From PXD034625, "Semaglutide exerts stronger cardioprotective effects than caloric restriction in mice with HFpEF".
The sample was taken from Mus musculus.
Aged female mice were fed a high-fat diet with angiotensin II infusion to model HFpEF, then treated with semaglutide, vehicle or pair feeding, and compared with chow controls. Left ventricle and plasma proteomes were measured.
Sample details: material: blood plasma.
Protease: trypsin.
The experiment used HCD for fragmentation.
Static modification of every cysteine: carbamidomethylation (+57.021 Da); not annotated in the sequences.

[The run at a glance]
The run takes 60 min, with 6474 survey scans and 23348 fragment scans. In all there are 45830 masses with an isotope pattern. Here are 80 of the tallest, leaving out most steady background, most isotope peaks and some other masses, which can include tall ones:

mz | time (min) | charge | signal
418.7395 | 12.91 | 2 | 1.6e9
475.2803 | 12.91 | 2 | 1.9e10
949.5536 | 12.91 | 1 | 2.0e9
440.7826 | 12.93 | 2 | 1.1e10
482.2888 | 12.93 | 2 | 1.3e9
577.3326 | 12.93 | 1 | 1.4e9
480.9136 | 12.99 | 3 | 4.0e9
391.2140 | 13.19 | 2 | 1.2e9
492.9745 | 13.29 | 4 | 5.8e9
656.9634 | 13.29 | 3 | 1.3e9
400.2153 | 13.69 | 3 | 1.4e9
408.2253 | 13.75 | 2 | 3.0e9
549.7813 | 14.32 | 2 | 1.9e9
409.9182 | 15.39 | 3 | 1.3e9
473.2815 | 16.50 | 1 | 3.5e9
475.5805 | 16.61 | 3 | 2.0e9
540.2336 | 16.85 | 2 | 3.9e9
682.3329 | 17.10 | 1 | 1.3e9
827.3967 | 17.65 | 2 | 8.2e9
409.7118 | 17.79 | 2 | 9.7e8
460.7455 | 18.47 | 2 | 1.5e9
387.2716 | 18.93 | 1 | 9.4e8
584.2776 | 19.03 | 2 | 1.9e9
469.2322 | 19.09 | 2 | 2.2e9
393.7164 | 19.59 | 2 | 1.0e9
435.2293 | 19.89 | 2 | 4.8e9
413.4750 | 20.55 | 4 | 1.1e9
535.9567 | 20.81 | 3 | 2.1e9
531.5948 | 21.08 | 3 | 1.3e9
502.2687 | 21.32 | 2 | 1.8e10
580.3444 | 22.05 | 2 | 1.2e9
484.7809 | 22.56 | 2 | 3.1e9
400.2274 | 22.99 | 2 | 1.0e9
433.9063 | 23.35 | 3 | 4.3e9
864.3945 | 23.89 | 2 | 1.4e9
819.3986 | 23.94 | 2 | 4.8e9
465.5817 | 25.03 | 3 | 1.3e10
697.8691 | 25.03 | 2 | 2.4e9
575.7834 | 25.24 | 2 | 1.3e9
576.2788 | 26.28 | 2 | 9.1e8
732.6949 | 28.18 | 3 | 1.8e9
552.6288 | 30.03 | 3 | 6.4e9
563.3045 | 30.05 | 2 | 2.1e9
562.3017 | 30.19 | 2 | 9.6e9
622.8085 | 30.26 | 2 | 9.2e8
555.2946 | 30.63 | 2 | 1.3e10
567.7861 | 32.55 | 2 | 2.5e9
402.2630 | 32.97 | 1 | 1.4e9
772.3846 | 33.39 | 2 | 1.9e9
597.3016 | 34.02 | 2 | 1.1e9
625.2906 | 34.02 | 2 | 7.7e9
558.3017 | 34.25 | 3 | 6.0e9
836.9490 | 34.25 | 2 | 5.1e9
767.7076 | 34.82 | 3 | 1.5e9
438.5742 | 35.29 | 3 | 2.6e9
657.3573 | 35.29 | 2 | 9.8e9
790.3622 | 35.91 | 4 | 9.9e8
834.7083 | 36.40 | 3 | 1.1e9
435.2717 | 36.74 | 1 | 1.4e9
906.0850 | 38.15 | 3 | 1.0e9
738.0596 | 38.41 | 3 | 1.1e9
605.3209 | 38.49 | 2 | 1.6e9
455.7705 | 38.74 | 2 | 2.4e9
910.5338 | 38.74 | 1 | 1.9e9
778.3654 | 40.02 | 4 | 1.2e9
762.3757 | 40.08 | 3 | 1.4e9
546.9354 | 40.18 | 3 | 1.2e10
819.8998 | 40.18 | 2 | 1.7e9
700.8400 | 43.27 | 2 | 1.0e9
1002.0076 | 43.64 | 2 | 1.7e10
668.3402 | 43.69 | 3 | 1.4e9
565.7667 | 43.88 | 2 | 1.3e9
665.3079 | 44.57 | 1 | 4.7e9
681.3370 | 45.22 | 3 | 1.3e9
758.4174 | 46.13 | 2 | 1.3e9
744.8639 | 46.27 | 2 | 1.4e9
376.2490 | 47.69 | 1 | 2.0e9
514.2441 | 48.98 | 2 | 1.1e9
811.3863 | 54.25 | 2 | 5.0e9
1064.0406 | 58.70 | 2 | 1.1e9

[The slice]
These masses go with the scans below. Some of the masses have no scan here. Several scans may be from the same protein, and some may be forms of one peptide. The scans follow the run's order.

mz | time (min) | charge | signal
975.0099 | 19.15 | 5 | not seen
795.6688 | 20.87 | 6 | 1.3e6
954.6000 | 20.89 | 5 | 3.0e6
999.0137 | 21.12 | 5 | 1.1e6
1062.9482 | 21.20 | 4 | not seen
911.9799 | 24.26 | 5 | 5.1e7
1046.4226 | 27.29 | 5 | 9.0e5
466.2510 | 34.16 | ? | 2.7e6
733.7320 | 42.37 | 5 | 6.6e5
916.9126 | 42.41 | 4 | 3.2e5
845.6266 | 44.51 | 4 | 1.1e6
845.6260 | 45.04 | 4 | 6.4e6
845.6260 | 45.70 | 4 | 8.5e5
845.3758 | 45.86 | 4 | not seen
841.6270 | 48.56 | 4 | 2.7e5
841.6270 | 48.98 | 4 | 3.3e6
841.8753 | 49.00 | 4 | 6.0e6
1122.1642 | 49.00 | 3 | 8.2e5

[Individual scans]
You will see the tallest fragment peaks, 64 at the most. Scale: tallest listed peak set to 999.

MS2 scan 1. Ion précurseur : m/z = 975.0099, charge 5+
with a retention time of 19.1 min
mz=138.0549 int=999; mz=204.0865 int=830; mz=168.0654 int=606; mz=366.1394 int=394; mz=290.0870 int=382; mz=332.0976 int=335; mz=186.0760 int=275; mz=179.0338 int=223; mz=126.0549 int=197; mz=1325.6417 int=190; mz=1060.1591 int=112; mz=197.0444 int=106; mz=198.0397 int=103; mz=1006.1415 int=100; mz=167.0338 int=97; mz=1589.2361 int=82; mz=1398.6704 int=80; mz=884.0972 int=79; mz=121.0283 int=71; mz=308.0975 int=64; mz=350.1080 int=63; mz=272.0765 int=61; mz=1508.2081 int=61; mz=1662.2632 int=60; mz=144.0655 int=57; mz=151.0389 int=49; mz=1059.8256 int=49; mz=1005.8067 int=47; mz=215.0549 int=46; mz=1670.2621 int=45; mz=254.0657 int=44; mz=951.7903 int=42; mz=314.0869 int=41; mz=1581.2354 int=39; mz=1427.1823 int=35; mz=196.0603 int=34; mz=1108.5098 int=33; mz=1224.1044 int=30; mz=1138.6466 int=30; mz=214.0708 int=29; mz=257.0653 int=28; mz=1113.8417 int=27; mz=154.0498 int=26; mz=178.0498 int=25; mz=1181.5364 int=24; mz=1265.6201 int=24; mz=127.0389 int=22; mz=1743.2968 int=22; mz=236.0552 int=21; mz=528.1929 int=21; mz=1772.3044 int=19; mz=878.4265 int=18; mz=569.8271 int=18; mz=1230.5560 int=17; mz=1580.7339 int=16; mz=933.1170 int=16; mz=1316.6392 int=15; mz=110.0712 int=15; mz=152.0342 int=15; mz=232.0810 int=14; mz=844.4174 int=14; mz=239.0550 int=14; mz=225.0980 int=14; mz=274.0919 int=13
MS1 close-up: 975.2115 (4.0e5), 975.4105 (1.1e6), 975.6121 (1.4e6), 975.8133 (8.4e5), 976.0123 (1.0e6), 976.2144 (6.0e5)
Interpretation: not identified

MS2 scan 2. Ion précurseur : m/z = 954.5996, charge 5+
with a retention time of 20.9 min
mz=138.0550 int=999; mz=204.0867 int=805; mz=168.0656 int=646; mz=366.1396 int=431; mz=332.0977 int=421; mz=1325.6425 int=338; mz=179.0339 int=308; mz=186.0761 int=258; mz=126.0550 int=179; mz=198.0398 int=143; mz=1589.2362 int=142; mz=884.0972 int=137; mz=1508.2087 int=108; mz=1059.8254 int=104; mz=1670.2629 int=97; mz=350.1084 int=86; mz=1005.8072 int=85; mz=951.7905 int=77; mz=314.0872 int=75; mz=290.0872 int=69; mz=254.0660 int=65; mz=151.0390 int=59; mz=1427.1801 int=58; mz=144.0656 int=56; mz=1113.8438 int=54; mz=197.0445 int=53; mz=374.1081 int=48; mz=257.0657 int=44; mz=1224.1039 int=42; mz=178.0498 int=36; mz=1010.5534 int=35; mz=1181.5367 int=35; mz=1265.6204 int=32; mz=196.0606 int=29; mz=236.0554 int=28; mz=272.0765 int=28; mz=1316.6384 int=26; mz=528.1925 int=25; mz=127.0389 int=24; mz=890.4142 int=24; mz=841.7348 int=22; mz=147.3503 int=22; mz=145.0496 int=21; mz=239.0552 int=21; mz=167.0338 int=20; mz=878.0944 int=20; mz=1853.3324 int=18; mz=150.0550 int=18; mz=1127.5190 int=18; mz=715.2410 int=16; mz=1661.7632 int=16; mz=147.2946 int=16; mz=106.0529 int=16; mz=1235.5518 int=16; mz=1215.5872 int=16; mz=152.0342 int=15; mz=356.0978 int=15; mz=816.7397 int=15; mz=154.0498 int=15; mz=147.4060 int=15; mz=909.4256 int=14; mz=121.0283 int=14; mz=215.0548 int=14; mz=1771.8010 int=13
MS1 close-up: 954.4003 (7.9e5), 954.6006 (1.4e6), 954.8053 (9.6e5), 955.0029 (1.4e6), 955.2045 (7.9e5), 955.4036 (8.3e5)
Interpretation: no confident match

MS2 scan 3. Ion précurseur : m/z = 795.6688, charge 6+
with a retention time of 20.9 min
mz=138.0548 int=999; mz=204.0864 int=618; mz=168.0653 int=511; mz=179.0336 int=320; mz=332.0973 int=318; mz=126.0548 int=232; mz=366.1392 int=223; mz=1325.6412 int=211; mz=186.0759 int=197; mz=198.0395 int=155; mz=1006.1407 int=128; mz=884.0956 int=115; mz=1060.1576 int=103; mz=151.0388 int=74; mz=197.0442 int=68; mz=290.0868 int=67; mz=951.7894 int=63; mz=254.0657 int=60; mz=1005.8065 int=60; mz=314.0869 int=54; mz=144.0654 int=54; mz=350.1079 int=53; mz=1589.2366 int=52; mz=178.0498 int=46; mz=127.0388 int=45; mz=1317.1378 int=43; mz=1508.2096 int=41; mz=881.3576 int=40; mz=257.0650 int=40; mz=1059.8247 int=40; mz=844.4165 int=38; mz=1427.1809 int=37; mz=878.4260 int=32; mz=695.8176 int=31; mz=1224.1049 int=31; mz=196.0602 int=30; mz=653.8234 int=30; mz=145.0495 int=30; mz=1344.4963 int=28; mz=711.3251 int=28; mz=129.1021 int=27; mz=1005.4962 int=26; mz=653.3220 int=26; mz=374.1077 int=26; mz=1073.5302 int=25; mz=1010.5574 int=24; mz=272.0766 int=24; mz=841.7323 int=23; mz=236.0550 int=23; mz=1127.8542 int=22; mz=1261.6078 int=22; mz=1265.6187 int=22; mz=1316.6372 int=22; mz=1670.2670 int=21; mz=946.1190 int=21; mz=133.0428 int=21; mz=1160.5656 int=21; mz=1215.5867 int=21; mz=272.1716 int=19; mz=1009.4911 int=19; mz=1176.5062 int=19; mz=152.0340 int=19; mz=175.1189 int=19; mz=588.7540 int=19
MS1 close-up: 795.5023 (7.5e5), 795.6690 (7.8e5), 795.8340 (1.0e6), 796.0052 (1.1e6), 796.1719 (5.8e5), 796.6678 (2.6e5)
Interpretation: unidentified

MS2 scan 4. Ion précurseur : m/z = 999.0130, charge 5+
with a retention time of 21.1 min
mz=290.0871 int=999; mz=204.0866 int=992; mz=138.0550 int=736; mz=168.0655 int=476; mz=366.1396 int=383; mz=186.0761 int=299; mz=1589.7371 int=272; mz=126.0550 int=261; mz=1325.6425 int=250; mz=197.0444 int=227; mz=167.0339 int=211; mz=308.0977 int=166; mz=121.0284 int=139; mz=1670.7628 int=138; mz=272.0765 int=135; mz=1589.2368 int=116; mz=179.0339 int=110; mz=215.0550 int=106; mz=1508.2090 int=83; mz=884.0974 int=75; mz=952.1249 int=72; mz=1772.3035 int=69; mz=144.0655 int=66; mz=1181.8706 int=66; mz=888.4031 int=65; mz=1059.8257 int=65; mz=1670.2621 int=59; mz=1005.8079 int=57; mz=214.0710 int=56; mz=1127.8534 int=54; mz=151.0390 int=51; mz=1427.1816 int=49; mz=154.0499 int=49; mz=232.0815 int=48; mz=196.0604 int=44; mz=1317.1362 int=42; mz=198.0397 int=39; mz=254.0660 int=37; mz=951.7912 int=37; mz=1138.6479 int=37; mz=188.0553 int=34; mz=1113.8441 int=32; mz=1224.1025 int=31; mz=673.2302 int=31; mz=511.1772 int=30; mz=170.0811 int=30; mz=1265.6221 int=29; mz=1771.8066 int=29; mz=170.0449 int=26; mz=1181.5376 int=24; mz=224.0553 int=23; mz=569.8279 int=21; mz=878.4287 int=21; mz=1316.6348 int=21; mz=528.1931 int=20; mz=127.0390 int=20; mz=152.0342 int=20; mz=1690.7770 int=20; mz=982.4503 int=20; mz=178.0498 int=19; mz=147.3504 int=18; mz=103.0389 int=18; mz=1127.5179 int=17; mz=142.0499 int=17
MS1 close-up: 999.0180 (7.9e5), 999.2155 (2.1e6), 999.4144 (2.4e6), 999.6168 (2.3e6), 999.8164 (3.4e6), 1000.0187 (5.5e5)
Interpretation: unassigned

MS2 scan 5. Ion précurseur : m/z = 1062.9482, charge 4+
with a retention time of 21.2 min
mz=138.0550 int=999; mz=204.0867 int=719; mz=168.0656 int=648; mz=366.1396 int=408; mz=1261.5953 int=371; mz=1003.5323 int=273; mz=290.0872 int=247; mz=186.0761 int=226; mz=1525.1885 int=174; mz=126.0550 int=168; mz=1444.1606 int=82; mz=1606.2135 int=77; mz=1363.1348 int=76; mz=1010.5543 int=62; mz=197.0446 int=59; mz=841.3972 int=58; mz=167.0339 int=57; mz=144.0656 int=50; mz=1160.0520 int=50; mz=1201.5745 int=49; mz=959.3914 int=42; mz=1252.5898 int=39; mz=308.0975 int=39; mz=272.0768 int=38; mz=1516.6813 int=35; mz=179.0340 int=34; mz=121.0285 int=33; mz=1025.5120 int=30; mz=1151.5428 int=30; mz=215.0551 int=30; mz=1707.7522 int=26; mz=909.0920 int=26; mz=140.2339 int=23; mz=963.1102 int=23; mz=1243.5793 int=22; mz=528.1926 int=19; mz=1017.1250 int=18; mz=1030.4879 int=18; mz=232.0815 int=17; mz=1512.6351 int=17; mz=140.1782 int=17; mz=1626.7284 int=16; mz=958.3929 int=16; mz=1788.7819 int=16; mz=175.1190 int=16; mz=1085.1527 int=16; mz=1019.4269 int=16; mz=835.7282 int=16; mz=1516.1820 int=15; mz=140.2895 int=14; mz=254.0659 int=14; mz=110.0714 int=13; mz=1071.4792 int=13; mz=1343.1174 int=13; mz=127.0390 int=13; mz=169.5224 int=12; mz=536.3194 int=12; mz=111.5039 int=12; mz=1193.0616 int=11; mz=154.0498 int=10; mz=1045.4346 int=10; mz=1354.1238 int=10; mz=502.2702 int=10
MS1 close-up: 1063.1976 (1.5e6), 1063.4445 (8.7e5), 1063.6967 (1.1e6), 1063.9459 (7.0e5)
Interpretation: unidentified

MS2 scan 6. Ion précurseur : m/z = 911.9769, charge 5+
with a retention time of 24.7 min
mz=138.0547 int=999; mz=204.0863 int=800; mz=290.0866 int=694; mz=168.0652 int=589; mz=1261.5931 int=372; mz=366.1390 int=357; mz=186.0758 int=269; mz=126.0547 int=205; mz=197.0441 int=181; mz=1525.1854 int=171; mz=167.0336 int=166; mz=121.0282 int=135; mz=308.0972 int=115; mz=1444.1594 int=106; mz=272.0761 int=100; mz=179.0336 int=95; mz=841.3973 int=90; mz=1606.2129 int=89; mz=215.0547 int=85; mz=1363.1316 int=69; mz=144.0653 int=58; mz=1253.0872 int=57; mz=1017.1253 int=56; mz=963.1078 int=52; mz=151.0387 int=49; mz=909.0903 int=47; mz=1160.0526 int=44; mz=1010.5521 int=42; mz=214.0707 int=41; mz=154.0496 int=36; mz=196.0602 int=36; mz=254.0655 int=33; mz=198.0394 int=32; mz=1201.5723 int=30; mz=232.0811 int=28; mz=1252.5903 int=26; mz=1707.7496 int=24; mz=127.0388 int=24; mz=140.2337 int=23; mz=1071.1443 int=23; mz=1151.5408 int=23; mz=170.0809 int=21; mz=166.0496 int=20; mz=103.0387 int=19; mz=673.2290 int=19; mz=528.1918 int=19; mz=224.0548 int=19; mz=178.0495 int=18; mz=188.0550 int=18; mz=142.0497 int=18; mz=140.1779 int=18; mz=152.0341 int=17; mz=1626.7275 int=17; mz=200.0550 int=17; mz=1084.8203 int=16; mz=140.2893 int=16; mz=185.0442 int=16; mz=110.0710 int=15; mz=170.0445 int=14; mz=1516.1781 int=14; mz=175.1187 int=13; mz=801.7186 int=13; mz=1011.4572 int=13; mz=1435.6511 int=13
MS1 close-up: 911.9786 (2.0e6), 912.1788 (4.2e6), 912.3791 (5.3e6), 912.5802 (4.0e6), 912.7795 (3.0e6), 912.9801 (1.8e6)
Interpretation: unassigned

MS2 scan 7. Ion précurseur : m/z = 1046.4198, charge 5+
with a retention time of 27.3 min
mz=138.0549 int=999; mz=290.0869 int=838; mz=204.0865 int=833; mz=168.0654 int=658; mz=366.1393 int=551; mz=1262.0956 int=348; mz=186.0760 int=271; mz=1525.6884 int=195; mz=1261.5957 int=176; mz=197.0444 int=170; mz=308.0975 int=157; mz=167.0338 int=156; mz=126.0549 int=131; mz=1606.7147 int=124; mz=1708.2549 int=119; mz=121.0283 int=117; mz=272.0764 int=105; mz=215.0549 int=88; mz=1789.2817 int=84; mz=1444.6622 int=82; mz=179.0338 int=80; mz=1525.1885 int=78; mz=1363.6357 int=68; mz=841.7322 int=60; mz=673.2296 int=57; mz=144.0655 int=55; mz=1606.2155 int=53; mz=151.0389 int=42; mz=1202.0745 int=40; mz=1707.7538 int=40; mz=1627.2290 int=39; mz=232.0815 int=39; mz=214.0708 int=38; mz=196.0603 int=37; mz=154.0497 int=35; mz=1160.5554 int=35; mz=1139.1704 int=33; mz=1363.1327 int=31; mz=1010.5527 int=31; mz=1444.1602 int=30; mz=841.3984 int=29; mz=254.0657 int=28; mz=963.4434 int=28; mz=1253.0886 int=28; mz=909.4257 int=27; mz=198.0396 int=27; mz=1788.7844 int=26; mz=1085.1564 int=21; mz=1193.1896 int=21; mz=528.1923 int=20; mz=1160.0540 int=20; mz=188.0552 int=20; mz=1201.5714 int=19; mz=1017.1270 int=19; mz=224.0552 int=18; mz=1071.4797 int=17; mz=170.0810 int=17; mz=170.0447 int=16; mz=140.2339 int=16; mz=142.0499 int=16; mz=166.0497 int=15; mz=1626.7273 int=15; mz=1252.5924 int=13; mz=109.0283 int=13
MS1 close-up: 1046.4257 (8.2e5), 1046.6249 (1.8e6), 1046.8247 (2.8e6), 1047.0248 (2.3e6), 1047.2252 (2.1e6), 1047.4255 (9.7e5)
Interpretation: unassigned

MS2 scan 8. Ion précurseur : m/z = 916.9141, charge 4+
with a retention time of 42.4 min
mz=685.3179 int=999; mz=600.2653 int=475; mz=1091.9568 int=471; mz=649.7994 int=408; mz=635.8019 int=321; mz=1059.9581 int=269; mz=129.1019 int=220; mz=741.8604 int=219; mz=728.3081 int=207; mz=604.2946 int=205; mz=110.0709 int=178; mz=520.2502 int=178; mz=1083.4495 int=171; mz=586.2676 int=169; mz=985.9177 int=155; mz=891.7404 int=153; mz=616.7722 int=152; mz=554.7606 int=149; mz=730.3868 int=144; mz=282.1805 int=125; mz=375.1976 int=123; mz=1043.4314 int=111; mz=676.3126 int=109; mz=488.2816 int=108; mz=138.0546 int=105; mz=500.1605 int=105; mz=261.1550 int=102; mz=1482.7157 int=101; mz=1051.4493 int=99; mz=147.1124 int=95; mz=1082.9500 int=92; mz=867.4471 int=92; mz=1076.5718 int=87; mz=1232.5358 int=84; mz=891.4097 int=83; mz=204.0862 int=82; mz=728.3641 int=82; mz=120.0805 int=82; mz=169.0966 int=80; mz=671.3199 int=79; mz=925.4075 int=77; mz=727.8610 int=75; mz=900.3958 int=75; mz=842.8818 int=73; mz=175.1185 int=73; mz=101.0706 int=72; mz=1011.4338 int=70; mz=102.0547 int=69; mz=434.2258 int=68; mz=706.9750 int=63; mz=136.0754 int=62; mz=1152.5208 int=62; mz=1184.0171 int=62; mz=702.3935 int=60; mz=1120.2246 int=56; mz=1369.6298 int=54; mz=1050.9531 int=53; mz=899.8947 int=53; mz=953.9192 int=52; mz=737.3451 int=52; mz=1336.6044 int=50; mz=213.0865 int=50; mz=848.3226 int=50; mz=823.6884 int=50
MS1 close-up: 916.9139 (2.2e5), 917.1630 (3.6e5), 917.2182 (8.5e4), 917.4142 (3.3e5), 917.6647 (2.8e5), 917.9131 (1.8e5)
Interpretation: ERFPSLHGDCVALPN[Deamidated]GDDGECRGNLFM[Oxidation]DINNK (0.85)
What each peak is:
| m/z | ion |
|---|---|
| 147.1124 | y1 +K |
| 261.1550 | y2 +N |
| 375.1976 | y3 +N |
| 488.2816 | y4 +I |
| 899.8947 | y15^2 |
| 985.9177 | y17^2 +GD |
| 1043.4314 | y18^2 +N[Deamidated] |
| 1091.9568 | y19^2 +P |
| 728.3081 | y19^3 |
| 1184.0171 | y21^2 +AL |
| 730.3868 | b6 |
| 867.4471 | b7 +H |
| 434.2258 | b7^2 |
| 520.2502 | b9^2 +GD |
| 600.2653 | b10^2 +C |
| 649.7994 | b11^2 +V |
| 1369.6298 | b12 +A |
| 685.3179 | b12^2 |
| 1482.7157 | b13 +L |
| 741.8604 | b13^2 |
| 129.1019 | y1-H2O |
| 953.9192 | y17-CH4SO^2 |
| 1059.9581 | y19-CH4SO^2 |
| 1082.9500 | y19-H2O^2 |
| 1083.4495 | y19-NH3^2 |
| 676.3126 | b12-H2O^2 |
| 925.4075 | b17-NH3^2 |
| 1011.4338 | b19-NH3^2 |
| 102.0547 | a1 |
| 702.3935 | a6 |
| 213.0865 | int. PN[Deamidated] |
| 282.1805 | int. ALP |
| 500.1605 | int. PN[Deamidated]GDD |
| 110.0709 | immonium H |
| 120.0805 | immonium F |
| 900.3958 | y15^2 isotope |

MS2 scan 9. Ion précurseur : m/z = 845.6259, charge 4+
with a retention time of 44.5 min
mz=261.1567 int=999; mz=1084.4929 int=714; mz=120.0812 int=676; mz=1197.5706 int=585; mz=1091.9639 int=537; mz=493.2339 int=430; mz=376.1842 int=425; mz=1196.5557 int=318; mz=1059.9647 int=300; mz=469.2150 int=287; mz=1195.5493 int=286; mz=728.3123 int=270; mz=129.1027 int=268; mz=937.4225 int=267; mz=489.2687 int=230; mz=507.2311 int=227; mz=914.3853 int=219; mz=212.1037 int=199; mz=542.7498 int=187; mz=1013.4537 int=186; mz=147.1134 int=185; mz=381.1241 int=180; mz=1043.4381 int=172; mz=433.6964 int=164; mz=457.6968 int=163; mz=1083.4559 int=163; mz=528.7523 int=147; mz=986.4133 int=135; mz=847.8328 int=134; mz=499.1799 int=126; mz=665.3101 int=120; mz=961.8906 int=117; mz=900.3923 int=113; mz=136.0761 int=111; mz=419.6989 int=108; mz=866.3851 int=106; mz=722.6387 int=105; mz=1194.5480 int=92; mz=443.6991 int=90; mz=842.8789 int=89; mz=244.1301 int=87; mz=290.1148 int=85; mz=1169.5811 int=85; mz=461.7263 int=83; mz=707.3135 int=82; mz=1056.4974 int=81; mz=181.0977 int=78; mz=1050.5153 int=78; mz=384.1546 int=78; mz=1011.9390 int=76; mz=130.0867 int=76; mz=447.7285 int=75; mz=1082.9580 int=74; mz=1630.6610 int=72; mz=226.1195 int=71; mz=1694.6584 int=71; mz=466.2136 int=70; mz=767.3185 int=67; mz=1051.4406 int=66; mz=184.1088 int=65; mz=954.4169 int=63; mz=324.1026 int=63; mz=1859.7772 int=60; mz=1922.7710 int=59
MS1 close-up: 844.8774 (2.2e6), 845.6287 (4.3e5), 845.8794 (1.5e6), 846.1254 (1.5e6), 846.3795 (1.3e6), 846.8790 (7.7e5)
Relative to scan 8, the neutral mass is about 285.15 Da lighter. The peaks in common include scan 8's y1, y2, y18^2, y19^2 and y19^3. Moved by the same mass, divided by the ion's charge: scan 8's b10^2 to 457.6968 (b8^2 here), b11^2 to 507.2311 (b9^2 here), b12 to 1084.4929 (b10 here), b12^2 to 542.7498 (b10^2 here), b13 to 1197.5706 (b11 here).
Interpretation: FPSLHGDCVALPNGDDGECRGNLFM[Oxidation]DIN[Deamidated]NK (0.85)
What each peak is:
| m/z | ion |
|---|---|
| 147.1134 | y1 +K |
| 261.1567 | y2 +N |
| 376.1842 | y3 +N[Deamidated] |
| 489.2687 | y4 +I |
| 842.8789 | y14^2 |
| 900.3923 | y15^2 +D |
| 986.4133 | y17^2 +GD |
| 1043.4381 | y18^2 +N |
| 1091.9639 | y19^2 +P |
| 728.3123 | y19^3 |
| 914.3853 | b8 |
| 457.6968 | b8^2 |
| 1013.4537 | b9 +V |
| 507.2311 | b9^2 |
| 1084.4929 | b10 +A |
| 542.7498 | b10^2 |
| 1197.5706 | b11 +L |
| 129.1027 | y1-H2O |
| 130.0867 | y1-NH3 |
| 244.1301 | y2-NH3 |
| 954.4169 | y17-CH4SO^2 |
| 1059.9647 | y19-CH4SO^2 |
| 1082.9580 | y19-H2O^2 |
| 1083.4559 | y19-NH3^2 |
| 1056.4974 | a10 |
| 1169.5811 | a11 |
| 184.1088 | int. PN-CO |
| 212.1037 | int. PN |
| 384.1546 | int. PNGD |
| 499.1799 | int. PNGDD |
| 120.0812 | immonium F |

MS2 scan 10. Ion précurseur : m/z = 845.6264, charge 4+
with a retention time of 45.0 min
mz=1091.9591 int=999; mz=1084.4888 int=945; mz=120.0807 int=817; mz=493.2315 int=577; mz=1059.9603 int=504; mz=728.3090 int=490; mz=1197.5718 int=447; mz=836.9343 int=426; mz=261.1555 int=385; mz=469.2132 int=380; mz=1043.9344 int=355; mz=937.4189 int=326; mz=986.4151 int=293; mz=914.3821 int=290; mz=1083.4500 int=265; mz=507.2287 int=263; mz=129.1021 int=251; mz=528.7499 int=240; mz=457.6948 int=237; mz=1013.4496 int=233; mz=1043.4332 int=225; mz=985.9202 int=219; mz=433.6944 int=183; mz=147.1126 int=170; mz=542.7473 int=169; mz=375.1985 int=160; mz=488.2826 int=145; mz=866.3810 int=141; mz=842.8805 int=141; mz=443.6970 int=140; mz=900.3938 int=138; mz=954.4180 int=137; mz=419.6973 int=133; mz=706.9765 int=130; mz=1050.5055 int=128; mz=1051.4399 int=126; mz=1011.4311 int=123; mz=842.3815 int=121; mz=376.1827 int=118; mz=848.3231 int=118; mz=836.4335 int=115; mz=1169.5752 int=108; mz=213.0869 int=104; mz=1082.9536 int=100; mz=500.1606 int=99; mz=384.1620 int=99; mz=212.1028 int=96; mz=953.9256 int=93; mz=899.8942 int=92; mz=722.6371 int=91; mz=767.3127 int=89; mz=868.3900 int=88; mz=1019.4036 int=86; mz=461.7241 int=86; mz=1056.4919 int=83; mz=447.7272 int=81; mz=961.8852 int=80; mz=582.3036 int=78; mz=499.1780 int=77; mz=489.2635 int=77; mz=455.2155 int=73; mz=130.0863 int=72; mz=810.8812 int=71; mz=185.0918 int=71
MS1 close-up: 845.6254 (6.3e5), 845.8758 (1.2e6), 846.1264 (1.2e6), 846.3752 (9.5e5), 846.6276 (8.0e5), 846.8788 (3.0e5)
Same precursor as scan 9. A modification may sit on another residue here, which would move the fragments between the two sites. The peaks in common include scan 9's b10, b10^2, b11, y1, y2, y18^2, y19^2 and y19^3.
Interpretation: FPSLHGDCVALPN[Deamidated]GDDGECRGNLFM[Oxidation]DINNK (0.80)
What each peak is:
| m/z | ion |
|---|---|
| 147.1126 | y1 +K |
| 261.1555 | y2 +N |
| 375.1985 | y3 +N |
| 488.2826 | y4 +I |
| 842.3815 | y14^2 |
| 899.8942 | y15^2 +D |
| 985.9202 | y17^2 +GD |
| 1043.4332 | y18^2 +N[Deamidated] |
| 1091.9591 | y19^2 +P |
| 728.3090 | y19^3 |
| 582.3036 | b5 |
| 914.3821 | b8 +GDC |
| 457.6948 | b8^2 |
| 1013.4496 | b9 +V |
| 507.2287 | b9^2 |
| 1084.4888 | b10 +A |
| 542.7473 | b10^2 |
| 1197.5718 | b11 +L |
| 129.1021 | y1-H2O |
| 130.0863 | y1-NH3 |
| 953.9256 | y17-CH4SO^2 |
| 1011.4311 | y18-CH4SO^2 |
| 1059.9603 | y19-CH4SO^2 |
| 1082.9536 | y19-H2O^2 |
| 1083.4500 | y19-NH3^2 |
| 1056.4919 | a10 |
| 1169.5752 | a11 |
| 185.0918 | int. PS |
| 213.0869 | int. PN[Deamidated] |
| 500.1606 | int. PN[Deamidated]GDD |
| 120.0807 | immonium F |
| 842.8805 | y14^2 isotope |
| 900.3938 | y15^2 isotope |
| 986.4151 | y17^2 isotope |
| 1043.9344 | y18^2 isotope |

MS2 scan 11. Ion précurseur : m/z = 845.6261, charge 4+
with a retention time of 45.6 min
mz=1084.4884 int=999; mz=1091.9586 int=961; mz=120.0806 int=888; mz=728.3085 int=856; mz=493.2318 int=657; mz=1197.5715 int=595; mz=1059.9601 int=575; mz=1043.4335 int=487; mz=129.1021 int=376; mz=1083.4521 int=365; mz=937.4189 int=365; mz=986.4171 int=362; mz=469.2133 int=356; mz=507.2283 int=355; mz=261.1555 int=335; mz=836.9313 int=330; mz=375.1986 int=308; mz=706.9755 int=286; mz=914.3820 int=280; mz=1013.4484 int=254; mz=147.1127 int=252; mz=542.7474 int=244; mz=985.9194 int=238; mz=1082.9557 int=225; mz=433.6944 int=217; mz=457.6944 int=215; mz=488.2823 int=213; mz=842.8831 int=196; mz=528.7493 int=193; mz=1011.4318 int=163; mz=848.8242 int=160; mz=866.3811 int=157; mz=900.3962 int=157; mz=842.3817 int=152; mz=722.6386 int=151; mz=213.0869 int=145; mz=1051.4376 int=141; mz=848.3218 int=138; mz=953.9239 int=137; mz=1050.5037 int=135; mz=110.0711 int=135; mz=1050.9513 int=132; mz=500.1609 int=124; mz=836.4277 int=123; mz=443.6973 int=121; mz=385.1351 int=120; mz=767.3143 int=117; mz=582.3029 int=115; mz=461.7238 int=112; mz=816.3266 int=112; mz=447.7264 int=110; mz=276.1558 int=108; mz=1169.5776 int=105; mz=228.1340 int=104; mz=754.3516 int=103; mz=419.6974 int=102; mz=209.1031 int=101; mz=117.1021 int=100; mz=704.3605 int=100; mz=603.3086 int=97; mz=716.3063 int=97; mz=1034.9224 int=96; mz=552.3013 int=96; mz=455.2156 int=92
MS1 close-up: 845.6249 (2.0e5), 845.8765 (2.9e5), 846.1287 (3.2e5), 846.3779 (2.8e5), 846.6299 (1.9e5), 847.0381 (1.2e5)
Same precursor as scan 9. A modification may sit on another residue here, which would move the fragments between the two sites. Recurring here: scan 9's b10, b10^2, b11, y1, y2, y18^2, y19^2 and y19^3.
Interpretation: FPSLHGDCVALPN[Deamidated]GDDGECRGNLFM[Oxidation]DINNK (0.65); FPSLHGDCVALPNGDDGECRGN[Deamidated]LFM[Oxidation]DINNK (0.20)
What each peak is (top candidate):
| m/z | ion |
|---|---|
| 147.1127 | y1 +K |
| 261.1555 | y2 +N |
| 375.1986 | y3 +N |
| 488.2823 | y4 +I |
| 603.3086 | y5 +D |
| 842.3817 | y14^2 |
| 985.9194 | y17^2 +GDD |
| 1043.4335 | y18^2 +N[Deamidated] |
| 1091.9586 | y19^2 +P |
| 728.3085 | y19^3 |
| 582.3029 | b5 |
| 754.3516 | b7 +GD |
| 914.3820 | b8 +C |
| 457.6944 | b8^2 |
| 1013.4484 | b9 +V |
| 507.2283 | b9^2 |
| 1084.4884 | b10 +A |
| 542.7474 | b10^2 |
| 1197.5715 | b11 +L |
| 129.1021 | y1-H2O |
| 953.9239 | y17-CH4SO^2 |
| 1011.4318 | y18-CH4SO^2 |
| 1034.9224 | y18-NH3^2 |
| 1059.9601 | y19-CH4SO^2 |
| 1082.9557 | y19-H2O^2 |
| 1083.4521 | y19-NH3^2 |
| 1169.5776 | a11 |
| 213.0869 | int. PN[Deamidated] |
| 228.1340 | int. NL |
| 385.1351 | int. PN[Deamidated]GD |
| 500.1609 | int. PN[Deamidated]GDD |
| 110.0711 | immonium H |
| 120.0806 | immonium F |
| 842.8831 | y14^2 isotope |
| 986.4171 | y17^2 isotope |

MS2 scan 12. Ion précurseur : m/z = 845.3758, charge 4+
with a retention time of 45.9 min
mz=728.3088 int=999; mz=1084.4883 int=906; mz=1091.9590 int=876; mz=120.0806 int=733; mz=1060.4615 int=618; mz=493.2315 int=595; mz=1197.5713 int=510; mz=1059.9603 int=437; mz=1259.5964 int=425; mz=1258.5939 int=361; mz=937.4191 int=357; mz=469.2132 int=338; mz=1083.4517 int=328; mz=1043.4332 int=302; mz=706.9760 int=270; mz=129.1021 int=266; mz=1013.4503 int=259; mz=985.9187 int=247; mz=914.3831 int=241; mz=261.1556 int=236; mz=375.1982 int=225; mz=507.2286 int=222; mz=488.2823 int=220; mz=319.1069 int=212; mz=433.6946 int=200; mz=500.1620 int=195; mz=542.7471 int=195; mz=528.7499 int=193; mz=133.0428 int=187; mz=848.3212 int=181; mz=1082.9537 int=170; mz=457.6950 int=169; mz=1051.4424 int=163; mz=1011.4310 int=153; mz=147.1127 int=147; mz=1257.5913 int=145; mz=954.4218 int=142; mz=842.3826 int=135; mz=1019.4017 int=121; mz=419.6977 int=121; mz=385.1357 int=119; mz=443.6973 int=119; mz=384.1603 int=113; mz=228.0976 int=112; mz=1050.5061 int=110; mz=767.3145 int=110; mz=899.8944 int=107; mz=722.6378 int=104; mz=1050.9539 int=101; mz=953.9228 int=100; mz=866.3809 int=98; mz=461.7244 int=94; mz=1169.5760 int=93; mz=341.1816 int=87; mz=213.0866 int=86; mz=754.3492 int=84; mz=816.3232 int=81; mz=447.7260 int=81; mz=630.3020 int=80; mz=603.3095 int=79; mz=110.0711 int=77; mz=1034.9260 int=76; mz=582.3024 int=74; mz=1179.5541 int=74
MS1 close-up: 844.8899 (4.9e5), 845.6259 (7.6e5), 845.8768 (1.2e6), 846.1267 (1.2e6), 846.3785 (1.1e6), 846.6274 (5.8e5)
Against scan 9, this peptide measures about 1.00 Da lighter. Recurring here: scan 9's b8^2, b9, b9^2, b10, b10^2, b11, y1 and y2. Moved by the same mass, divided by the ion's charge: scan 9's y14^2 to 842.3826, y15^2 to 899.8944, y17^2 to 985.9187.
Interpretation: FPSLHGDCVALPNGDDGECRGNLFM[Oxidation]DINNK (0.90)
What each peak is:
| m/z | ion |
|---|---|
| 147.1127 | y1 +K |
| 261.1556 | y2 +N |
| 375.1982 | y3 +N |
| 488.2823 | y4 +I |
| 603.3095 | y5 +D |
| 842.3826 | y14^2 |
| 899.8944 | y15^2 +D |
| 985.9187 | y17^2 +GD |
| 582.3024 | b5 |
| 754.3492 | b7 +GD |
| 914.3831 | b8 +C |
| 457.6950 | b8^2 |
| 1013.4503 | b9 +V |
| 507.2286 | b9^2 |
| 1084.4883 | b10 +A |
| 542.7471 | b10^2 |
| 1197.5713 | b11 +L |
| 129.1021 | y1-H2O |
| 953.9228 | y17-CH4SO^2 |
| 1082.9537 | y19-NH3^2 |
| 1179.5541 | b11-H2O |
| 1169.5760 | a11 |
| 110.0711 | immonium H |
| 120.0806 | immonium F |
| 133.0428 | immonium C(cam) |
| 954.4218 | y17-CH4SO^2 isotope |
| 1083.4517 | y19-NH3^2 isotope |

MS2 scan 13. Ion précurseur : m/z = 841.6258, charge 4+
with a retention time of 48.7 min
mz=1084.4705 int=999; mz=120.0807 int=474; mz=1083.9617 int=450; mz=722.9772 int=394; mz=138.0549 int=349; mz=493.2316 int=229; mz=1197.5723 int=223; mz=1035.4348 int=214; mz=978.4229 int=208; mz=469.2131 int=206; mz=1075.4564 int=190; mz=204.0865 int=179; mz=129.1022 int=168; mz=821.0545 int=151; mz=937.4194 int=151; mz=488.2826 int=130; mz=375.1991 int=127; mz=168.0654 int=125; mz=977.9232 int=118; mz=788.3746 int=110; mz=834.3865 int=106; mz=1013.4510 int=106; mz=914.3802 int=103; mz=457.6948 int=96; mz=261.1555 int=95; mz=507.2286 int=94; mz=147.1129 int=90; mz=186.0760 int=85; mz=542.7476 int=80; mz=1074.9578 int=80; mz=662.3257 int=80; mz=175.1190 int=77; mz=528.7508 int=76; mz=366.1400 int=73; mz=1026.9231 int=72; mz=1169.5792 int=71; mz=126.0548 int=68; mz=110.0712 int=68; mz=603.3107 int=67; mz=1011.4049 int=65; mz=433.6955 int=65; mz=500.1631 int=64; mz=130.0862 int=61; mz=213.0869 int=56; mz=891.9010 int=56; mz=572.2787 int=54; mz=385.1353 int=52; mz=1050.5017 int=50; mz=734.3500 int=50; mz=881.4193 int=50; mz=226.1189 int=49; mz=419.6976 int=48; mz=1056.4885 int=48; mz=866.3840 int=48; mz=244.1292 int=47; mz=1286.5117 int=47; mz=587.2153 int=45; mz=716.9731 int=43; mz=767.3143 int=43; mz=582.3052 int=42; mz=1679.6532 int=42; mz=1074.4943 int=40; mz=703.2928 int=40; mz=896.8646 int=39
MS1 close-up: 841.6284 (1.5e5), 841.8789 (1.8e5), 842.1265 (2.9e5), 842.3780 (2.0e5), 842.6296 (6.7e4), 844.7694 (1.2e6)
Against scan 9, this peptide measures about 16.00 Da lighter. Recurring here: that scan's b8, b8^2, b9, b9^2, b10^2, b11, y1 and y2. Shifted by that mass, divided by the ion's charge: scan 9's y18^2 to 1035.4348, y19^2 to 1083.9617, y19^3 to 722.9772.
Interpretation: FPSLHGDCVALPN[Deamidated]GDDGECRGNLFMDINNK (0.95)
What each peak is:
| m/z | ion |
|---|---|
| 147.1129 | y1 +K |
| 261.1555 | y2 +N |
| 375.1991 | y3 +N |
| 488.2826 | y4 +I |
| 603.3107 | y5 +D |
| 734.3500 | y6 +M |
| 881.4193 | y7 +F |
| 834.3865 | y14^2 |
| 891.9010 | y15^2 +D |
| 977.9232 | y17^2 +GD |
| 1035.4348 | y18^2 +N[Deamidated] |
| 1083.9617 | y19^2 +P |
| 722.9772 | y19^3 |
| 582.3052 | b5 |
| 914.3802 | b8 +GDC |
| 457.6948 | b8^2 |
| 1013.4510 | b9 +V |
| 507.2286 | b9^2 |
| 542.7476 | b10^2 +A |
| 1197.5723 | b11 +L |
| 129.1022 | y1-H2O |
| 130.0862 | y1-NH3 |
| 244.1292 | y2-NH3 |
| 1026.9231 | y18-NH3^2 |
| 1074.9578 | y19-H2O^2 |
| 1075.4564 | y19-NH3^2 |
| 1169.5792 | a11 |
| 213.0869 | int. PN[Deamidated] |
| 385.1353 | int. PN[Deamidated]GD |
| 500.1631 | int. PN[Deamidated]GDD |
| 110.0712 | immonium H |
| 120.0807 | immonium F |
| 978.4229 | y17^2 isotope |
| 1084.4705 | y19^2 isotope |

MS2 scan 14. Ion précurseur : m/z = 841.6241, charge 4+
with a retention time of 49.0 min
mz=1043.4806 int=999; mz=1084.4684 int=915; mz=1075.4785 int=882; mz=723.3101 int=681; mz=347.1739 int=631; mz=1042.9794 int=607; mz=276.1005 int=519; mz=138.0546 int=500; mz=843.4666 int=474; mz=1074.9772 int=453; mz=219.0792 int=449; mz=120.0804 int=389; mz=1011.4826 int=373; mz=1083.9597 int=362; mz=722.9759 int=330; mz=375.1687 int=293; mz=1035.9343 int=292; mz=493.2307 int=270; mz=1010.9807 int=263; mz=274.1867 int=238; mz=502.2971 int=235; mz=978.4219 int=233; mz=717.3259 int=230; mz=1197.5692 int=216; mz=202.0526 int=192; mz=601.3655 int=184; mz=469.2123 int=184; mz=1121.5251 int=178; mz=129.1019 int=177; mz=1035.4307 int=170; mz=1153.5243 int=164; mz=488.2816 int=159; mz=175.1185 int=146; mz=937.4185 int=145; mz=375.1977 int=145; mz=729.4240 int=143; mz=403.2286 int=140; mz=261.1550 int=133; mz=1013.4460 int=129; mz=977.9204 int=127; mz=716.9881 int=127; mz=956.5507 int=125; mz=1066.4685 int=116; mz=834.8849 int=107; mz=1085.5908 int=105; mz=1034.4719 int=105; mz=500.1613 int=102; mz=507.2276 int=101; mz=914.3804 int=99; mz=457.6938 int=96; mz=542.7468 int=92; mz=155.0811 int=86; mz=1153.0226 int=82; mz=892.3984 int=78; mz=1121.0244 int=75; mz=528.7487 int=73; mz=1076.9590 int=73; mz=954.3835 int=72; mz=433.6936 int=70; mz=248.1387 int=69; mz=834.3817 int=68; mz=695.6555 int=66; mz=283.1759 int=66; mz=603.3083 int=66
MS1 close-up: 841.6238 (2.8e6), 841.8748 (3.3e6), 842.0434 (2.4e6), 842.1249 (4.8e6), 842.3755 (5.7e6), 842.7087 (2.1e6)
The same precursor as scan 13 and at about the same time. Shared peaks include that scan's y3, y4, y5, y14^2, y17^2, y18^2, y19^2 and y19^3.
Interpretation: FPSLHGDCVALPN[Deamidated]GDDGECRGNLFMDINNK (0.85); FPSLHGDCVALPNGDDGECRGN[Deamidated]LFMDINNK (0.05)
What each peak is (top candidate):
| m/z | ion |
|---|---|
| 261.1550 | y2 +NK |
| 375.1977 | y3 +N |
| 488.2816 | y4 +I |
| 603.3083 | y5 +D |
| 834.3817 | y14^2 |
| 977.9204 | y17^2 +GDD |
| 1035.4307 | y18^2 +N[Deamidated] |
| 1083.9597 | y19^2 +P |
| 722.9759 | y19^3 |
| 914.3804 | b8 |
| 457.6938 | b8^2 |
| 1013.4460 | b9 +V |
| 507.2276 | b9^2 |
| 542.7468 | b10^2 +A |
| 1197.5692 | b11 +L |
| 129.1019 | y1-H2O |
| 717.3259 | y6-NH3 |
| 1066.4685 | b10-H2O |
| 500.1613 | int. PN[Deamidated]GDD |
| 120.0804 | immonium F |
| 723.3101 | y19^3 isotope |
| 834.8849 | y14^2 isotope |
| 978.4219 | y17^2 isotope |
| 1035.9343 | y18^2 isotope |
| 1084.4684 | y19^2 isotope |

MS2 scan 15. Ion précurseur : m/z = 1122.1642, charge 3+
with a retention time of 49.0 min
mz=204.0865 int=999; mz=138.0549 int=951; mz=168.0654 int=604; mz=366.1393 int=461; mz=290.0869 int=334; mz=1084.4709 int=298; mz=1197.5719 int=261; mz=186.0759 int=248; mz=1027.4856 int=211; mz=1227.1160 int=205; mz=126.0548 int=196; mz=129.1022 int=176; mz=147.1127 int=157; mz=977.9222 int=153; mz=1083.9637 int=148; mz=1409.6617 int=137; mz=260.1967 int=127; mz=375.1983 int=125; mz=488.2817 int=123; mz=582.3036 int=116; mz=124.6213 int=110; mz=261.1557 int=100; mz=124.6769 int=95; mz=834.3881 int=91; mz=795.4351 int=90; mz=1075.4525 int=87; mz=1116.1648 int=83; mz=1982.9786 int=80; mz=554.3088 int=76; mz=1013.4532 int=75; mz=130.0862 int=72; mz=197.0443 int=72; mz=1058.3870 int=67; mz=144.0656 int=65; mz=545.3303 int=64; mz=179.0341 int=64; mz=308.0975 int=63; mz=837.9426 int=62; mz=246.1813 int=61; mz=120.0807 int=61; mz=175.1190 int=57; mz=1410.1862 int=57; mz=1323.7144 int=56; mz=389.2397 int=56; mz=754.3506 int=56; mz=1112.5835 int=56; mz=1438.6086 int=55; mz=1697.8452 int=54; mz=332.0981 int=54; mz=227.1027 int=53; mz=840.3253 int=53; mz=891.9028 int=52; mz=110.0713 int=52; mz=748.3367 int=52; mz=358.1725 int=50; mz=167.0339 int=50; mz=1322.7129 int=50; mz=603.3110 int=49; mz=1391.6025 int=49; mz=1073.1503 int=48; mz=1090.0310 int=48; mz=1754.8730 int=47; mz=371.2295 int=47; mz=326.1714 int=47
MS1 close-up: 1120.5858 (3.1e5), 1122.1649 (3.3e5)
Interpretation: FPSLHGDCVALPN[Deamidated]GDDGECRGNLFMDINNK picked at isotope +1 (0.90)
What each peak is:
| m/z | ion |
|---|---|
| 147.1127 | y1 +K |
| 261.1557 | y2 +N |
| 375.1983 | y3 +N |
| 488.2817 | y4 +I |
| 603.3110 | y5 +D |
| 834.3881 | y14^2 |
| 891.9028 | y15^2 +D |
| 977.9222 | y17^2 +GD |
| 1083.9637 | y19^2 +PN[Deamidated] |
| 1391.6025 | y25^2 |
| 582.3036 | b5 |
| 754.3506 | b7 +GD |
| 1013.4532 | b9 +CV |
| 1197.5719 | b11 +AL |
| 1409.6617 | b13 +PN[Deamidated] |
| 1438.6086 | b26^2 |
| 129.1022 | y1-H2O |
| 130.0862 | y1-NH3 |
| 358.1725 | y3-NH3 |
| 1075.4525 | y19-NH3^2 |
| 554.3088 | a5 |
| 1116.1648 | parent-NH3^3 |
| 326.1714 | int. LPN[Deamidated] |
| 110.0713 | immonium H |
| 120.0807 | immonium F |
| 1084.4709 | y19^2 isotope |

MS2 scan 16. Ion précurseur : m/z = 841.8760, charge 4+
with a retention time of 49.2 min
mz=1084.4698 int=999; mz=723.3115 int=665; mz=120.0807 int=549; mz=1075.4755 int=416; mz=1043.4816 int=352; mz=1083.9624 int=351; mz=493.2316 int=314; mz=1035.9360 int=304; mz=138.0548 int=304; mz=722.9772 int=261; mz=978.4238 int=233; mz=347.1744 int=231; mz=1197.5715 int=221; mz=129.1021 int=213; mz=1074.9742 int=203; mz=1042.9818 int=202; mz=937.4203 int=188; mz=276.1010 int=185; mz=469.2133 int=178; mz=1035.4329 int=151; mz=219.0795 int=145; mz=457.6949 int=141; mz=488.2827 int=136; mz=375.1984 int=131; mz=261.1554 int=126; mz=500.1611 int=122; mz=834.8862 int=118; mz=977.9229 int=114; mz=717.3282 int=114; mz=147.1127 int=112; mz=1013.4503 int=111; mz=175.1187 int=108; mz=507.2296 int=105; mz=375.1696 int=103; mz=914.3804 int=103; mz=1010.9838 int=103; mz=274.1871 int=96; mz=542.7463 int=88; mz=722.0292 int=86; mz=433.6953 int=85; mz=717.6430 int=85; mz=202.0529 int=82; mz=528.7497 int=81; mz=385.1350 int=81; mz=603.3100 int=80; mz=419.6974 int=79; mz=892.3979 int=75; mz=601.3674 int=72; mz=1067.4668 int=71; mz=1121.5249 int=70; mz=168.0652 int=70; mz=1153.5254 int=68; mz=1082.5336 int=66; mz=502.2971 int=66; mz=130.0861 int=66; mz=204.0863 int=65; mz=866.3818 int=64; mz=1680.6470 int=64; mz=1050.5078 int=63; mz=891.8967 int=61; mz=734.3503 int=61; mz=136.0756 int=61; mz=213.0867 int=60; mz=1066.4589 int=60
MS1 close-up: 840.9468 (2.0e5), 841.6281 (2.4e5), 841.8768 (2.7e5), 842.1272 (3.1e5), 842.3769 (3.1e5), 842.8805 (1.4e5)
Interpretation: FPSLHGDCVALPN[Deamidated]GDDGECRGNLFMDINNK picked at isotope +1 (0.70); FPSLHGDCVALPNGDDGECRGN[Deamidated]LFMDINNK picked at isotope +1 (0.15)
What each peak is (top candidate):
| m/z | ion |
|---|---|
| 147.1127 | y1 +K |
| 261.1554 | y2 +N |
| 375.1984 | y3 +N |
| 488.2827 | y4 +I |
| 603.3100 | y5 +D |
| 734.3503 | y6 +M |
| 891.8967 | y15^2 |
| 977.9229 | y17^2 +GD |
| 1035.4329 | y18^2 +N[Deamidated] |
| 1083.9624 | y19^2 +P |
| 722.9772 | y19^3 |
| 914.3804 | b8 |
| 457.6949 | b8^2 |
| 1013.4503 | b9 +V |
| 507.2296 | b9^2 |
| 542.7463 | b10^2 +A |
| 1197.5715 | b11 +L |
| 129.1021 | y1-H2O |
| 130.0861 | y1-NH3 |
| 717.3282 | y6-NH3 |
| 213.0867 | int. PN[Deamidated] |
| 385.1350 | int. PN[Deamidated]GD |
| 500.1611 | int. PN[Deamidated]GDD |
| 120.0807 | immonium F |
| 723.3115 | y19^3 isotope |
| 892.3979 | y15^2 isotope |
| 978.4238 | y17^2 isotope |
| 1035.9360 | y18^2 isotope |
| 1084.4698 | y19^2 isotope |

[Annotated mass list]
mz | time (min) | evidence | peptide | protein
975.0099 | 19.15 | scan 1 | unassigned | -
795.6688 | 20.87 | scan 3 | unassigned | -
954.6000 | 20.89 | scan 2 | unassigned | -
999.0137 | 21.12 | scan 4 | unassigned | -
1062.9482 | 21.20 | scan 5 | unassigned | -
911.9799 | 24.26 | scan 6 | unassigned | -
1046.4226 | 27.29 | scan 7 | unassigned | -
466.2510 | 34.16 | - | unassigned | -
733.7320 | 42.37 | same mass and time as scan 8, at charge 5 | ERFPSLHGDCVALPN[Deamidated]GDDGECRGNLFM[Oxidation]DINNK | Kng1
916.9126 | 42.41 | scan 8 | ERFPSLHGDCVALPN[Deamidated]GDDGECRGNLFM[Oxidation]DINNK | Kng1
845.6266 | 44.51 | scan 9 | FPSLHGDCVALPNGDDGECRGNLFM[Oxidation]DIN[Deamidated]NK | Kng1
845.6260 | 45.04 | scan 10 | FPSLHGDCVALPN[Deamidated]GDDGECRGNLFM[Oxidation]DINNK (uncertain) | Kng1, if the peptide is right
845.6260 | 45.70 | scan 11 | FPSLHGDCVALPN[Deamidated]GDDGECRGNLFM[Oxidation]DINNK (site uncertain) | Kng1
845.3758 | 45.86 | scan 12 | FPSLHGDCVALPNGDDGECRGNLFM[Oxidation]DINNK | Kng1
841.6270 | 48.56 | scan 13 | FPSLHGDCVALPN[Deamidated]GDDGECRGNLFMDINNK | Kng1
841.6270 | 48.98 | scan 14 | FPSLHGDCVALPN[Deamidated]GDDGECRGNLFMDINNK (site uncertain) | Kng1
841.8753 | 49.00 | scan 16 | FPSLHGDCVALPN[Deamidated]GDDGECRGNLFMDINNK picked at isotope +1 (uncertain) | Kng1
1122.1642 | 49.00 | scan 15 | FPSLHGDCVALPN[Deamidated]GDDGECRGNLFMDINNK picked at isotope +1 | Kng1

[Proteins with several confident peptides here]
- Scans 8, 9, 11, 12, 13, 14, 15 and 16: 2 peptides of Kininogen-1 (Kng1, O08677). These scans cover residues 208-239 of its 661 residues. Scan 10 may belong here too.